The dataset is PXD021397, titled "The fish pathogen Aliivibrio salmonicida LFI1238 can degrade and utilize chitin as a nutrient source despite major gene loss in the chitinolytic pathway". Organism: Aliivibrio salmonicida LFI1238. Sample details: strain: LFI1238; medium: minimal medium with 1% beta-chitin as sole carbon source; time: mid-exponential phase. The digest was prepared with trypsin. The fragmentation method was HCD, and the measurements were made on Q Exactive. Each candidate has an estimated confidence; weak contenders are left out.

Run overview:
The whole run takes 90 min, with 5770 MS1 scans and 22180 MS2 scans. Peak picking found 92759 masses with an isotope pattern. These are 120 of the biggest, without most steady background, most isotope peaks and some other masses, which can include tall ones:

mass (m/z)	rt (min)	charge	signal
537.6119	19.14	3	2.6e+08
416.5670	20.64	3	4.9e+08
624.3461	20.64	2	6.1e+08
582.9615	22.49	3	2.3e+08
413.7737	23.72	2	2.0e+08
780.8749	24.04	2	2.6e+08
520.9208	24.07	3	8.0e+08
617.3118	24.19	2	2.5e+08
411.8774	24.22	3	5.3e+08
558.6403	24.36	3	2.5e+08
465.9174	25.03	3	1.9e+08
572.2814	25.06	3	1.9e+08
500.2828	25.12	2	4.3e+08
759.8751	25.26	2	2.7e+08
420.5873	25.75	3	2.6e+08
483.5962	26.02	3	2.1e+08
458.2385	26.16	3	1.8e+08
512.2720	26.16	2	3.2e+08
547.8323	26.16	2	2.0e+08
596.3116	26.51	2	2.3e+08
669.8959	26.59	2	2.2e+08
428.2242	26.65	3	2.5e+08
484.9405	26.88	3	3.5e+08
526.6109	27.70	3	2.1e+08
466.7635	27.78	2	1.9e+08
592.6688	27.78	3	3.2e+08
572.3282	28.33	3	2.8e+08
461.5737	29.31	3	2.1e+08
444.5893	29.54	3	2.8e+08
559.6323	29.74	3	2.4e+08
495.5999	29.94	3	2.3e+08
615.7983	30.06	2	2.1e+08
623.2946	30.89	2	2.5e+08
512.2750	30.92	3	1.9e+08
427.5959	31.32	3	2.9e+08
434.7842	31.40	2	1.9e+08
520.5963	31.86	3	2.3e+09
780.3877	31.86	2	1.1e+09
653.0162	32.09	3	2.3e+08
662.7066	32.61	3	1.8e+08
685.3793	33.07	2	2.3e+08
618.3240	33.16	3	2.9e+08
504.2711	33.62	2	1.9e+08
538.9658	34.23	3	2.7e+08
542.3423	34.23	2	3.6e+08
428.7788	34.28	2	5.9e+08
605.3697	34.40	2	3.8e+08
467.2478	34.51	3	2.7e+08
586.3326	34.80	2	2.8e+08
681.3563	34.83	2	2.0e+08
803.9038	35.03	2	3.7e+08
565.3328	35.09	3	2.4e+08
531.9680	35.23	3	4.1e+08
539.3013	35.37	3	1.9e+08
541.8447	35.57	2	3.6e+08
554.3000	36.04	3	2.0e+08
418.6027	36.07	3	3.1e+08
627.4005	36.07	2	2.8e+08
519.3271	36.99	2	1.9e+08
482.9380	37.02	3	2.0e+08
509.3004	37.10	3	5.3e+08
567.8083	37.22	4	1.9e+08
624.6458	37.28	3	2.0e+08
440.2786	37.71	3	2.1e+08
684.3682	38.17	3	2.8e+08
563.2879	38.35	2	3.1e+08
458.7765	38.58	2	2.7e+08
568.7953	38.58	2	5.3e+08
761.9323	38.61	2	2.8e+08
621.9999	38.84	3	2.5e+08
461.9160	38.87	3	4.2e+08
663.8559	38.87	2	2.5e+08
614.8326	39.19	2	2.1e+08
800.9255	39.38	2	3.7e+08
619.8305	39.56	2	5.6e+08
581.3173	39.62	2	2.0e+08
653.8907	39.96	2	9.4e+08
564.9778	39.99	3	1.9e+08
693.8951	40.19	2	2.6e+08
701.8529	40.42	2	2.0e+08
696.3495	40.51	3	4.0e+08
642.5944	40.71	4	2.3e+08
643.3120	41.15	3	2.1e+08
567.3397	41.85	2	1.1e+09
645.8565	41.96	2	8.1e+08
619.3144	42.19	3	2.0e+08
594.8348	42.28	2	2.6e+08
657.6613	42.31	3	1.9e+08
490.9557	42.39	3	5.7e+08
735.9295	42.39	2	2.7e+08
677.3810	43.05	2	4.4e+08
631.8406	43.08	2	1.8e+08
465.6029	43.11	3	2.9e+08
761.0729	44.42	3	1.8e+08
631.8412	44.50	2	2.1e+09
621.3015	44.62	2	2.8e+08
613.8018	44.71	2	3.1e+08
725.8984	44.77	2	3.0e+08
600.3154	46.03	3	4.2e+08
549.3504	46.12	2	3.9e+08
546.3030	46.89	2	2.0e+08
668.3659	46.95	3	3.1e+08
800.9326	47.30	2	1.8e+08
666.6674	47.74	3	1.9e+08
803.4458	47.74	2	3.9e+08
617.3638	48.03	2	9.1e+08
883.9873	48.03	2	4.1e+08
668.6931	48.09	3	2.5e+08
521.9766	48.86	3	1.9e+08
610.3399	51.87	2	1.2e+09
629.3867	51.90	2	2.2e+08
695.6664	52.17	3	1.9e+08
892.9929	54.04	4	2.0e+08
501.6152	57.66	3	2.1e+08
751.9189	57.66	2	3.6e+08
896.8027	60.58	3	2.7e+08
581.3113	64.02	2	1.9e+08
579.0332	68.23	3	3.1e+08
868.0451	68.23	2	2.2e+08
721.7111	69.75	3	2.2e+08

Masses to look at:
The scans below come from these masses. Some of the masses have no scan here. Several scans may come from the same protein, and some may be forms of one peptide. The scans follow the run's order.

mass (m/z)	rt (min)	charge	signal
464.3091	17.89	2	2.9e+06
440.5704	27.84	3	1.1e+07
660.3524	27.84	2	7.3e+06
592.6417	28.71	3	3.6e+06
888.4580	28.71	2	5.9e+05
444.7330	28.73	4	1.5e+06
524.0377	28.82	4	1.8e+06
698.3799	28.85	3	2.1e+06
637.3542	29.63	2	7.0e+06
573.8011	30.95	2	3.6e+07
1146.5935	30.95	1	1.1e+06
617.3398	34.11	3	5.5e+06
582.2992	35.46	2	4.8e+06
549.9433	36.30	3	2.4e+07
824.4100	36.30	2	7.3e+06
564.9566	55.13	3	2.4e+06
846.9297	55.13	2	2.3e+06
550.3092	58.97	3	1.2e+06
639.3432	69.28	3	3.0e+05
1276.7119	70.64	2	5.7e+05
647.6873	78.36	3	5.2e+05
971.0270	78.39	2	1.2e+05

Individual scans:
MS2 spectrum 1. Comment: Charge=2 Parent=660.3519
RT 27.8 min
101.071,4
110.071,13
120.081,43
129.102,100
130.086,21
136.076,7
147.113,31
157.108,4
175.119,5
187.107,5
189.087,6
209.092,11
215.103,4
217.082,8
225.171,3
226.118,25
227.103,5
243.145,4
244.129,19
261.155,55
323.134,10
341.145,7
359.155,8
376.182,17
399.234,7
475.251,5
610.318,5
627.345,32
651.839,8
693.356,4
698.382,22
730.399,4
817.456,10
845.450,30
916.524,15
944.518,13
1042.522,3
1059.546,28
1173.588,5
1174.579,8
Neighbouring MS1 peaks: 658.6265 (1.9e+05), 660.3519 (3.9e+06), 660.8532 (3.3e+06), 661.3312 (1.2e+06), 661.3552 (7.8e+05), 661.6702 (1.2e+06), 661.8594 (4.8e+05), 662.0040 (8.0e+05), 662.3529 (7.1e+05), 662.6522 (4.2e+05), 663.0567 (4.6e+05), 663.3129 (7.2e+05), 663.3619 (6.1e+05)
Match: RIEIDAFVDNK, 99%
Identified fragments: 120.081 (imm(F)); 129.102 (y1-H2O); 130.086 (y1-NH3); 147.113 (y1); 187.107 (internal VD-CO); 215.103 (internal VD); 243.145 (y2-H2O); 244.129 (y2-NH3); 261.155 (y2); 359.155 (y3-NH3); 376.182 (y3); 399.234 (b3); 475.251 (y4); 610.318 (b5-NH3); 627.345 (b5); 651.839 (parent-NH3++); 693.356 (y6); 698.382 (b6); 817.456 (a7); 845.450 (b7); 916.524 (a8); 944.518 (b8); 1042.522 (b9-NH3); 1059.546 (b9); 1173.588 (b10)

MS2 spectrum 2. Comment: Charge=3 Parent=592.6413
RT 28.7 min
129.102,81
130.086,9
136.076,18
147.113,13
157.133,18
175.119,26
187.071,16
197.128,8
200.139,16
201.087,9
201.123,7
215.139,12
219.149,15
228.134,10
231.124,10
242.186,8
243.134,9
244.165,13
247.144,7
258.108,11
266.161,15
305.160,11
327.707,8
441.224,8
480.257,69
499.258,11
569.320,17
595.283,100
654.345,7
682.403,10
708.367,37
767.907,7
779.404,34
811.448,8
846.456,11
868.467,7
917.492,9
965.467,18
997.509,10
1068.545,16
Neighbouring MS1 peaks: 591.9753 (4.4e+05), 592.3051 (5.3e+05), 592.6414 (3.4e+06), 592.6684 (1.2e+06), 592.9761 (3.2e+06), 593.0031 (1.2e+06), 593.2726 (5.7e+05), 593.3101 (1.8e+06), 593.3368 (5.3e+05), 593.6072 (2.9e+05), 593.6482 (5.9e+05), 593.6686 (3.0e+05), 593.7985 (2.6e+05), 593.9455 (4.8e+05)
Match: KHGFVIEGEAIDSAFR, 99%
Identified fragments: 175.119 (y1); 187.071 (internal EG); 201.087 (internal EA); 215.139 (internal IE-CO); 219.149 (internal FV-CO); 243.134 (internal IE); 247.144 (internal FV); 258.108 (internal GEA); 266.161 (b2); 305.160 (y2-NH3); 441.224 (internal HGFV); 480.257 (y4); 499.258 (b9++); 569.320 (b5); 595.283 (y5); 682.403 (b6); 708.367 (y6); 779.404 (y7); 811.448 (b7); 868.467 (b8); 965.467 (y9); 997.509 (b9); 1068.545 (b10)

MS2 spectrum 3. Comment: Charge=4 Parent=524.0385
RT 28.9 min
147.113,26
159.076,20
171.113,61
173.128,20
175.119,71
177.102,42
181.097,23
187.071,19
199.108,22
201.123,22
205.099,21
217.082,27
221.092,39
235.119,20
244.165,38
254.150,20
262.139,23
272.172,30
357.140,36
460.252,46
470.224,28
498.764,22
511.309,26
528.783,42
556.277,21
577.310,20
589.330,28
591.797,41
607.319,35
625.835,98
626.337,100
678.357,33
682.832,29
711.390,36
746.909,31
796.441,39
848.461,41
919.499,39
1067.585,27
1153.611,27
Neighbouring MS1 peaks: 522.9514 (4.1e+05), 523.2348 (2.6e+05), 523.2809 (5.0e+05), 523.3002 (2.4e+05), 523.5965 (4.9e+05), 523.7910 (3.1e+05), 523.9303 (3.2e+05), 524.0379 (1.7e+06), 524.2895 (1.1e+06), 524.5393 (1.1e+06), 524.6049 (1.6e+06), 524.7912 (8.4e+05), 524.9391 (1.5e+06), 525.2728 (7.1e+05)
Match: TDGTILAGPSIHELVAQKDK, 90%
Identified fragments: 147.113 (y1); 217.082 (b2); 262.139 (y2); 357.140 (b4-H2O); 470.224 (b5-H2O); 589.330 (y5); 625.835 (y11-NH3++); 626.337 (y11-NH3++ isotope); 711.390 (y13++); 746.909 (y14++); 1067.585 (y9)
Another precursor seems to contribute: YGTPPHAGLAFGLDR (3+), giving 175.119 (y1); 221.092 (b2); 460.252 (y4); 607.319 (y5); 678.357 (y6); 848.461 (y8); 919.499 (y9); 1153.611 (y11)

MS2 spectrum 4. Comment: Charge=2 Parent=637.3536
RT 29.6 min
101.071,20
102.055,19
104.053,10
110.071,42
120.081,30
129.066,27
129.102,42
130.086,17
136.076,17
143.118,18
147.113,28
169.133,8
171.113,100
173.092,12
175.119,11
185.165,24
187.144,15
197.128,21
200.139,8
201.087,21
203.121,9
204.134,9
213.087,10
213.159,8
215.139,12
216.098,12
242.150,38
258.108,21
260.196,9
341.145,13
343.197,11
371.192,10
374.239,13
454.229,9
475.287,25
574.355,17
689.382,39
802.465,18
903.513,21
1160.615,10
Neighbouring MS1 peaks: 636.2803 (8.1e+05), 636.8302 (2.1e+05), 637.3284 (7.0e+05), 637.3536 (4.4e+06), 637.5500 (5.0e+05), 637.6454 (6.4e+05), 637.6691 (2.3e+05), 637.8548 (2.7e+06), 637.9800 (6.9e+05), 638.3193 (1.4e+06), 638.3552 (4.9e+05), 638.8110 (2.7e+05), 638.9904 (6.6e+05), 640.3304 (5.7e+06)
Match: IGAETIDVTNIK, 99%
Identified fragments: 101.071 (internal GA-CO); 102.055 (imm(E)); 129.066 (internal GA); 129.102 (y1-H2O); 130.086 (y1-NH3); 143.118 (a2); 147.113 (y1); 171.113 (b2); 173.092 (internal AE-CO); 187.144 (internal TI-CO); 197.128 (internal TI-H2O); 201.087 (internal AE); 215.139 (internal TI); 216.098 (internal TN); 242.150 (b3); 258.108 (internal GAE); 260.196 (y2); 343.197 (a4); 371.192 (b4); 374.239 (y3); 454.229 (b5-H2O); 475.287 (y4); 574.355 (y5); 689.382 (y6); 802.465 (y7); 903.513 (y8); 1160.615 (y11)

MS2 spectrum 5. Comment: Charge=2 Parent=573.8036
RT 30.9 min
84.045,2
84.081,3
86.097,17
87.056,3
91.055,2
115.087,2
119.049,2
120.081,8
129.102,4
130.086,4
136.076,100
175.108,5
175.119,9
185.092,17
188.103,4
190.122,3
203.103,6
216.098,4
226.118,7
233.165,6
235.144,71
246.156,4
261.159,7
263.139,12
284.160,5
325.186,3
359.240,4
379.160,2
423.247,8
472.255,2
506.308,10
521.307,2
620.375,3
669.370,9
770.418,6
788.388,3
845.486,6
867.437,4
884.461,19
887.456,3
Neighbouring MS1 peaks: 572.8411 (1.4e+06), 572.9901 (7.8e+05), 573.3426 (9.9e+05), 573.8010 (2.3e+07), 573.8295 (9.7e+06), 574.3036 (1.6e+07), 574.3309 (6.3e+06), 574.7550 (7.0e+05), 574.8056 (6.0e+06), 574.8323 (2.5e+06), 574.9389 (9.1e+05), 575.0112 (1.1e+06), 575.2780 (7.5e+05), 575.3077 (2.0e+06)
Match: YVNTYFLAR, 99%
Identified fragments: 86.097 (imm(L/I)); 87.056 (imm(N)); 120.081 (imm(F)); 136.076 (imm(Y)); 175.119 (y1); 188.103 (internal NT-CO); 216.098 (internal NT); 233.165 (internal FL-CO); 235.144 (a2); 246.156 (y2); 261.159 (internal FL); 263.139 (b2); 359.240 (y3); 379.160 (internal NTY); 506.308 (y4); 669.370 (y5); 770.418 (y6); 867.437 (y7-NH3); 884.461 (y7)

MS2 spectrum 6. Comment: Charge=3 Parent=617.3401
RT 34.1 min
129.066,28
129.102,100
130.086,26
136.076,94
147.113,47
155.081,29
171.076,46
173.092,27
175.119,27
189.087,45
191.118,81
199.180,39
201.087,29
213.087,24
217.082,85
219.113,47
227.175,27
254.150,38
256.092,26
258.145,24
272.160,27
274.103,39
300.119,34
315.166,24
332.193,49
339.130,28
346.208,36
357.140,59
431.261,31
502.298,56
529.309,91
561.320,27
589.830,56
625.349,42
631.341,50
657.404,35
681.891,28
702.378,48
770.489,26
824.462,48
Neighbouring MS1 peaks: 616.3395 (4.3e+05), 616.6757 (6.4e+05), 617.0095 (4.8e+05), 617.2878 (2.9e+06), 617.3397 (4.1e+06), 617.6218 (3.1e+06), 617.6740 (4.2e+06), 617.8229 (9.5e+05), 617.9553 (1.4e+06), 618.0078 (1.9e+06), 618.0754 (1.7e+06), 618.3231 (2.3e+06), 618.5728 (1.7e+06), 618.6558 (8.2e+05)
Compared with scan 3, this peptide measures about 243.13 Da lighter. Recurring here: scan 3's b2 and y1. Moved by the same mass, divided by the ion's charge: scan 3's y5 to 346.208 (y3 here), y9 to 824.462 (y7 here), y13++ to 589.830 (y11++ here), y14++ to 625.349 (y12++ here).
Match: TDGTILAGPSIHELVAQK, 99%
Identified fragments: 129.102 (y1-H2O); 130.086 (y1-NH3); 147.113 (y1); 189.087 (a2); 217.082 (b2); 254.150 (internal GTI-H2O); 256.092 (b3-H2O); 258.145 (y2-NH3); 272.160 (internal GTI); 274.103 (b3); 346.208 (y3); 357.140 (b4-H2O); 561.320 (y10++); 589.830 (y11++); 625.349 (y12++); 681.891 (y13++); 824.462 (y7)
Another precursor seems to contribute: AFESPDSLDDAAEAVNAK (3+), giving 219.113 (b2); 332.193 (y3); 431.261 (y4); 502.298 (y5); 631.341 (y6); 702.378 (y7)

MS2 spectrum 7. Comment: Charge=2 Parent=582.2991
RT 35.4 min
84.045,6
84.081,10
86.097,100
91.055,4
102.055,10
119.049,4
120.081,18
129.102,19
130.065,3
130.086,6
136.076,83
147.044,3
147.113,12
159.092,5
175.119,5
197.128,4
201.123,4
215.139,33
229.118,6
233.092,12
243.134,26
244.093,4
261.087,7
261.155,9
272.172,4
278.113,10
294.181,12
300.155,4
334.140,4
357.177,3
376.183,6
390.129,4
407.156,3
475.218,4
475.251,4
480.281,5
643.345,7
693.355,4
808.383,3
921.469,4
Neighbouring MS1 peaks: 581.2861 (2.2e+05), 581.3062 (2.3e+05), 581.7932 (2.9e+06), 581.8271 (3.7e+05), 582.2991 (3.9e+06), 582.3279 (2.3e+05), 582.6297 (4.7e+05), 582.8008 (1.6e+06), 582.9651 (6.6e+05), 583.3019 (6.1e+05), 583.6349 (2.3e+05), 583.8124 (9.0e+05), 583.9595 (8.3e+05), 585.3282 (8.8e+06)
Against scan 1, this peptide measures about 156.11 Da lighter. Recurring here: that scan's y1, y2, y3, y4 and y6. Shifted by that mass: that scan's b3 to 243.134 (b2 here).
Match: IEIDAFVDNK, 99%
Identified fragments: 84.045 (imm(E-H2O)); 84.081 (imm(K-NH3)); 86.097 (imm(L/I)); 102.055 (imm(E)); 120.081 (imm(F)); 129.102 (y1-H2O); 130.086 (y1-NH3); 147.113 (y1); 201.123 (internal ID-CO); 215.139 (a2); 229.118 (internal ID); 243.134 (b2); 261.155 (y2); 300.155 (internal IDA); 334.140 (internal DAF); 376.183 (y3); 475.251 (y4); 693.355 (y6); 808.383 (y7); 921.469 (y8)

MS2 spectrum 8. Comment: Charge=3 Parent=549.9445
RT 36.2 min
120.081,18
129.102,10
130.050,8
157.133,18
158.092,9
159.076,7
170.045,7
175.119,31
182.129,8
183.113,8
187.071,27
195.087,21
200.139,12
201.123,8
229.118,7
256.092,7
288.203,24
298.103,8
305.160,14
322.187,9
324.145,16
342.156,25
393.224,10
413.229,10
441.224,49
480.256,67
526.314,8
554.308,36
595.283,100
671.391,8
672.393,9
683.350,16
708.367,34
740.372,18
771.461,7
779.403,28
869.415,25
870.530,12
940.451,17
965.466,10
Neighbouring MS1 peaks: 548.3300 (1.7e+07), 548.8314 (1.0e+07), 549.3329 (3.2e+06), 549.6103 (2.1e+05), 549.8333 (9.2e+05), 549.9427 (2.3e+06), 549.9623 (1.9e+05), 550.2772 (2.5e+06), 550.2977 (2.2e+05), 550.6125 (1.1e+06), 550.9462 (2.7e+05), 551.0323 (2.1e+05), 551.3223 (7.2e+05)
Compared with scan 2, the neutral mass is about 128.09 Da lighter. Shared peaks include scan 2's y1, y4, y5, y6, y7 and y9. Shifted by that mass: scan 2's b5 to 441.224 (b4 here), b6 to 554.308 (b5 here), b7 to 683.350 (b6 here), b8 to 740.372 (b7 here), b9 to 869.415 (b8 here).
Match: HGFVIEGEAIDSAFR, 99%
Identified fragments: 120.081 (imm(F)); 158.092 (y1-NH3); 159.076 (internal SA); 175.119 (y1); 187.071 (internal EG); 195.087 (b2); 201.123 (internal ID-CO); 229.118 (internal ID); 305.160 (y2-NH3); 322.187 (y2); 324.145 (b3-H2O); 342.156 (b3); 393.224 (y3); 413.229 (a4); 441.224 (b4); 480.256 (y4); 526.314 (a5); 554.308 (b5); 595.283 (y5); 683.350 (b6); 708.367 (y6); 740.372 (b7); 779.403 (y7); 869.415 (b8); 940.451 (b9); 965.466 (y9)

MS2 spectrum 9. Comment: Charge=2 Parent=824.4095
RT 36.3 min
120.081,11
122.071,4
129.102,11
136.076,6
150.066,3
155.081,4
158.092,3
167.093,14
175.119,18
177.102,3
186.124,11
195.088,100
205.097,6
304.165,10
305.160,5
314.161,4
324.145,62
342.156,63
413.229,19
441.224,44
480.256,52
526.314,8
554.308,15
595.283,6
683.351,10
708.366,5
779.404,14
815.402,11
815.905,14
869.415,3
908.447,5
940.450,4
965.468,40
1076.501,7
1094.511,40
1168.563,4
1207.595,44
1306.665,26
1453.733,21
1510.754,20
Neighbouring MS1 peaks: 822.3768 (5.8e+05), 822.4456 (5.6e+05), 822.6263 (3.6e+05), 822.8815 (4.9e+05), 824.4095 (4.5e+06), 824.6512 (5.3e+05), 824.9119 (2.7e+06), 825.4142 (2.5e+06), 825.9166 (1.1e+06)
The same neutral mass as scan 8, at another charge and at about the same time. Shared peaks include that scan's b8, b9, y1, y4, y5, y6, y7 and y9.
Match: HGFVIEGEAIDSAFR, 99%
Identified fragments: 120.081 (imm(F)); 158.092 (y1-NH3); 167.093 (a2); 175.119 (y1); 177.102 (internal GF-CO); 195.088 (b2); 205.097 (internal GF); 304.165 (internal GFV); 305.160 (y2-NH3); 314.161 (a3); 324.145 (b3-H2O); 342.156 (b3); 413.229 (a4); 441.224 (b4); 480.256 (y4); 526.314 (a5); 554.308 (b5); 595.283 (y5); 683.351 (b6); 708.366 (y6); 779.404 (y7); 815.402 (parent-H2O++); 815.905 (parent-H2O++ isotope); 869.415 (b8); 908.447 (y8); 940.450 (b9); 965.468 (y9); 1076.501 (y10-H2O); 1094.511 (y10); 1168.563 (b11); 1207.595 (y11); 1306.665 (y12); 1453.733 (y13); 1510.754 (y14)

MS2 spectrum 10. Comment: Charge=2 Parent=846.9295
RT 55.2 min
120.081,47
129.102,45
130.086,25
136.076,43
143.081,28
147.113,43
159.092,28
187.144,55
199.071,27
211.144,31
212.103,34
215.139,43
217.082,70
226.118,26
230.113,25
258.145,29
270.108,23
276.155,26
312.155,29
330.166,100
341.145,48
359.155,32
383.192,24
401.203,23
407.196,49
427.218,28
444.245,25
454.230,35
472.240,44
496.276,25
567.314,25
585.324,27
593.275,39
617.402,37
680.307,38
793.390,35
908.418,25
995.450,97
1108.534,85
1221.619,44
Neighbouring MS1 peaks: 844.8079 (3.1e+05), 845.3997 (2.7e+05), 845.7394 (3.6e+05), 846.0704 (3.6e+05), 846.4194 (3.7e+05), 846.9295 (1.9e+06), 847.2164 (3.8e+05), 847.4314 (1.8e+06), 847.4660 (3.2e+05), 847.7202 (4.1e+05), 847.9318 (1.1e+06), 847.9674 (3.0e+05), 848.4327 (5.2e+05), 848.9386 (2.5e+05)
Match: AASELLISDLSWMEK, 99%
Identified fragments: 129.102 (y1-H2O); 130.086 (y1-NH3); 143.081 (b2); 147.113 (y1); 159.092 (imm(W)); 199.071 (internal SE-H2O); 212.103 (b3-H2O); 217.082 (internal SE); 230.113 (b3); 258.145 (y2-H2O); 276.155 (y2); 312.155 (internal SEL-H2O); 330.166 (internal SEL); 341.145 (b4-H2O); 359.155 (b4); 401.203 (internal ASEL); 407.196 (y3); 444.245 (a5); 454.230 (b5-H2O); 472.240 (b5); 567.314 (b6-H2O); 585.324 (b6); 593.275 (y4); 680.307 (y5); 793.390 (y6); 908.418 (y7); 995.450 (y8); 1108.534 (y9); 1221.619 (y10)

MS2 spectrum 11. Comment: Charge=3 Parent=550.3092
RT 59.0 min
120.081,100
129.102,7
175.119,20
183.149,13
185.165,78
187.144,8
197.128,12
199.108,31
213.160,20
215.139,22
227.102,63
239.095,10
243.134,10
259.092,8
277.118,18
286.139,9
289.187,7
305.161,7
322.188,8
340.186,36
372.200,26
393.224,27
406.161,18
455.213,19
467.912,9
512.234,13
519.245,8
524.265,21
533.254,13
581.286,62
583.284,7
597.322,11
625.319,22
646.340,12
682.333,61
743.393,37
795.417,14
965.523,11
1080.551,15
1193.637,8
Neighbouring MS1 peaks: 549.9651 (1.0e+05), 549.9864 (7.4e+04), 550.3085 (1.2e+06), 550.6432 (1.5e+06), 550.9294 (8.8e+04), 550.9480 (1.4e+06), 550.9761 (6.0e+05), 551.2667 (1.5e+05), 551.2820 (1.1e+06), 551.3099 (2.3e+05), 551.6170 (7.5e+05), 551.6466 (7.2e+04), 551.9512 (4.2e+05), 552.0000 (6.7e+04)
Match: unassigned
Part of the spectrum fits: EIFEELFPLEDAAK (3+), giving 243.134 (b2); 289.187 (y3); 519.245 (b4); 533.254 (y5); 646.340 (y6); 743.393 (y7)

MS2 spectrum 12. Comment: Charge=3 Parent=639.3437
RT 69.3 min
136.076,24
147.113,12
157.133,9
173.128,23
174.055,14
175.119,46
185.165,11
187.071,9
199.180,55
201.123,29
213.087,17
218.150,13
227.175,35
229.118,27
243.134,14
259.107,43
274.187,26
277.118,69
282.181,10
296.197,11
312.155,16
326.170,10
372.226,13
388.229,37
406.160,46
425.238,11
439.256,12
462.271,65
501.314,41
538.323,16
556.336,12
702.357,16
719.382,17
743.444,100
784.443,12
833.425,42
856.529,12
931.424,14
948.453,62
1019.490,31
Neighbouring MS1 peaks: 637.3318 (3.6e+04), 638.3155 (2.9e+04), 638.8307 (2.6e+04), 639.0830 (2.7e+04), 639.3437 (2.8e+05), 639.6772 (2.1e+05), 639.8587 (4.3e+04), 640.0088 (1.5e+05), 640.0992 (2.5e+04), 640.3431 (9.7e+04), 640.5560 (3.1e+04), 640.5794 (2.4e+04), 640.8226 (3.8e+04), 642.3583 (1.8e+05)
Match: LLETVLDLADNW(+31.99)LNVR, 90%
Identified fragments: 173.128 (internal TV-CO); 175.119 (y1); 187.071 (internal AD); 199.180 (a2); 201.123 (internal TV); 227.175 (b2); 229.118 (internal LD); 243.134 (internal LE); 274.187 (y2); 388.229 (y3); 439.256 (b4-H2O); 501.314 (y4); 538.323 (b5-H2O); 556.336 (b5); 702.357 (y5-NH3); 719.382 (y5); 784.443 (b7); 833.425 (y6); 931.424 (y7-NH3); 948.453 (y7); 1019.490 (y8)

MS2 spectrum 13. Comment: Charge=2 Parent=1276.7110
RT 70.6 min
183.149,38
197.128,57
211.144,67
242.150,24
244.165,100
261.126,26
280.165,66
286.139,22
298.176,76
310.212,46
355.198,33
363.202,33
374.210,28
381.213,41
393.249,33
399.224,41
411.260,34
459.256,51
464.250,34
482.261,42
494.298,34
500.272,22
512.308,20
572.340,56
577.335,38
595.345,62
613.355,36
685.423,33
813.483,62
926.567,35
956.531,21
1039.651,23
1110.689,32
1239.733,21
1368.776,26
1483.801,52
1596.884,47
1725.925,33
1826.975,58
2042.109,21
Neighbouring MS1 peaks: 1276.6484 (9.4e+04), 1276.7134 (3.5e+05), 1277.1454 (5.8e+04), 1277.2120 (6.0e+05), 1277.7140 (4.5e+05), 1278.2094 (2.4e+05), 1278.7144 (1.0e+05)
Match: no peptide assigned

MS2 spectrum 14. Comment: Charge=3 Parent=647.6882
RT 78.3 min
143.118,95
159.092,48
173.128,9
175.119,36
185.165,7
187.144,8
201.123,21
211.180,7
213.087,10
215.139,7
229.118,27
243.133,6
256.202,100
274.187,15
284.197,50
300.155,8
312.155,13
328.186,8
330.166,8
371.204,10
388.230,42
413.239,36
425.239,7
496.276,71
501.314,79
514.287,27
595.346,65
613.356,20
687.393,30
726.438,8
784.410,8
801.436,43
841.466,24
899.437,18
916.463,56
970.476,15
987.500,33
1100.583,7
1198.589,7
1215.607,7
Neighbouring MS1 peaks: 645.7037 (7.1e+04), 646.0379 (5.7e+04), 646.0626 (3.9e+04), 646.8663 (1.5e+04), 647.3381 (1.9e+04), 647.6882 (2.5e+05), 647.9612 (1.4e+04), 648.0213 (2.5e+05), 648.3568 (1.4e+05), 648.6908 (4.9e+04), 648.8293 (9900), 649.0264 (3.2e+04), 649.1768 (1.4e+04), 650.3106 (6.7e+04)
Against scan 12, the neutral mass is about 25.03 Da heavier. The peaks in common include scan 12's y1, y2, y3 and y4.
Match: (+57.02)-LLETVLDLADNWLNVR, 75%
Identified fragments: 143.118 (a1); 159.092 (imm(W)); 173.128 (internal TV-CO); 175.119 (y1); 201.123 (internal TV); 215.139 (internal LE-CO); 229.118 (internal LD); 243.133 (internal LE); 256.202 (a2); 274.187 (y2); 284.197 (b2); 300.155 (internal DLA); 312.155 (internal ETV-H2O); 328.186 (internal VLD); 330.166 (internal ETV); 371.204 (y3-NH3); 388.230 (y3); 413.239 (b3); 496.276 (b4-H2O); 501.314 (y4); 514.287 (b4); 595.346 (b5-H2O); 613.356 (b5); 687.393 (y5); 726.438 (b6); 784.410 (y6-NH3); 801.436 (y6); 841.466 (b7); 899.437 (y7-NH3); 916.463 (y7); 970.476 (y8-NH3); 987.500 (y8); 1100.583 (y9); 1198.589 (y10-NH3); 1215.607 (y10)

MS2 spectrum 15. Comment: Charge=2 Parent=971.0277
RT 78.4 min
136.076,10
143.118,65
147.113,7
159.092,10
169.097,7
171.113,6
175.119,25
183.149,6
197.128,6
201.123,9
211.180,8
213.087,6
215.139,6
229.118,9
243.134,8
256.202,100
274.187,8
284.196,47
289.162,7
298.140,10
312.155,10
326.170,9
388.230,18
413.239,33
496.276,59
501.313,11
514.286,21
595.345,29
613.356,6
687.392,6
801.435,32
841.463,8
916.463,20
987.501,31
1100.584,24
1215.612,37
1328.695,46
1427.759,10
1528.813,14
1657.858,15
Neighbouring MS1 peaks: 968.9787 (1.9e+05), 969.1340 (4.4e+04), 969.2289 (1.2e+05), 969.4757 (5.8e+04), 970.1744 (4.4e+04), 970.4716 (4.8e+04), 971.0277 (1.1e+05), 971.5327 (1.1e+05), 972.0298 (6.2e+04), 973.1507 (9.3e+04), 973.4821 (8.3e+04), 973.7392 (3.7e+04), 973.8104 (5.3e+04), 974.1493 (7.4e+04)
Compared with scan 12, this peptide measures about 25.03 Da heavier. Shared peaks include that scan's y1, y2, y3 and y4.
Match: (+57.02)-LLETVLDLADNWLNVR, 90%
Identified fragments: 143.118 (a1); 159.092 (imm(W)); 171.113 (b1); 175.119 (y1); 201.123 (internal TV); 215.139 (internal LE-CO); 229.118 (internal LD); 243.134 (internal LE); 256.202 (a2); 274.187 (y2); 284.196 (b2); 388.230 (y3); 413.239 (b3); 496.276 (b4-H2O); 501.313 (y4); 514.286 (b4); 595.345 (b5-H2O); 613.356 (b5); 687.392 (y5); 801.435 (y6); 841.463 (b7); 916.463 (y7); 987.501 (y8); 1100.584 (y9); 1215.612 (y10); 1328.695 (y11); 1427.759 (y12); 1528.813 (y13); 1657.858 (y14)

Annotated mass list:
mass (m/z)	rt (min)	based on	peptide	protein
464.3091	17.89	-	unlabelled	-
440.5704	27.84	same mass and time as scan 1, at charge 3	RIEIDAFVDNK	Acetyltransferase (B6ESB3)
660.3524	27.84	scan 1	RIEIDAFVDNK	Acetyltransferase (B6ESB3)
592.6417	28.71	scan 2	KHGFVIEGEAIDSAFR	Acetyltransferase (B6ESB3)
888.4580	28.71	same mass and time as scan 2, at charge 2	KHGFVIEGEAIDSAFR	Acetyltransferase (B6ESB3)
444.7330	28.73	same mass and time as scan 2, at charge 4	KHGFVIEGEAIDSAFR	Acetyltransferase (B6ESB3)
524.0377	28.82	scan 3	TDGTILAGPSIHELVAQKDK	Iron-regulated protein (B6EN60)
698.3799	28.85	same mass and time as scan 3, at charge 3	TDGTILAGPSIHELVAQKDK	Iron-regulated protein (B6EN60)
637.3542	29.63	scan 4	IGAETIDVTNIK	Iron-regulated protein (B6EN60)
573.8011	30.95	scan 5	YVNTYFLAR	Acetyltransferase (B6ESB3)
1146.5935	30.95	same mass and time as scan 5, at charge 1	YVNTYFLAR	Acetyltransferase (B6ESB3)
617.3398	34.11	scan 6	TDGTILAGPSIHELVAQK	Iron-regulated protein (B6EN60)
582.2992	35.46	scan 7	IEIDAFVDNK	Acetyltransferase (B6ESB3)
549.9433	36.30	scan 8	HGFVIEGEAIDSAFR	Acetyltransferase (B6ESB3)
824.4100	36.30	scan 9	HGFVIEGEAIDSAFR	Acetyltransferase (B6ESB3)
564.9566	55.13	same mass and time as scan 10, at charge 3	AASELLISDLSWMEK	Iron-regulated protein (B6EN60)
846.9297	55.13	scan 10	AASELLISDLSWMEK	Iron-regulated protein (B6EN60)
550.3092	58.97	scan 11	unlabelled	-
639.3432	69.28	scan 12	LLETVLDLADNW(+31.99)LNVR	Acetyltransferase (B6ESB3)
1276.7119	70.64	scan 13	unlabelled	-
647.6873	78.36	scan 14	(+57.02)-LLETVLDLADNWLNVR (uncertain)	Acetyltransferase (B6ESB3), if the peptide is right
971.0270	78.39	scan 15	(+57.02)-LLETVLDLADNWLNVR	Acetyltransferase (B6ESB3)

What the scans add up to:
- Scans 1, 2, 5, 7, 8, 9, 12 and 15: 6 peptides of Acetyltransferase (VSAL_II0846, B6ESB3). These scans cover residues 102-128, 136-151 and 155-163 of its 169 residues. Scan 14 may belong here too.
- Scans 3, 4, 6 and 10: 4 peptides of Iron-regulated protein (VSAL_I1786, B6EN60). These scans cover residues 140-151, 219-233 and 317-336 of its 417 residues.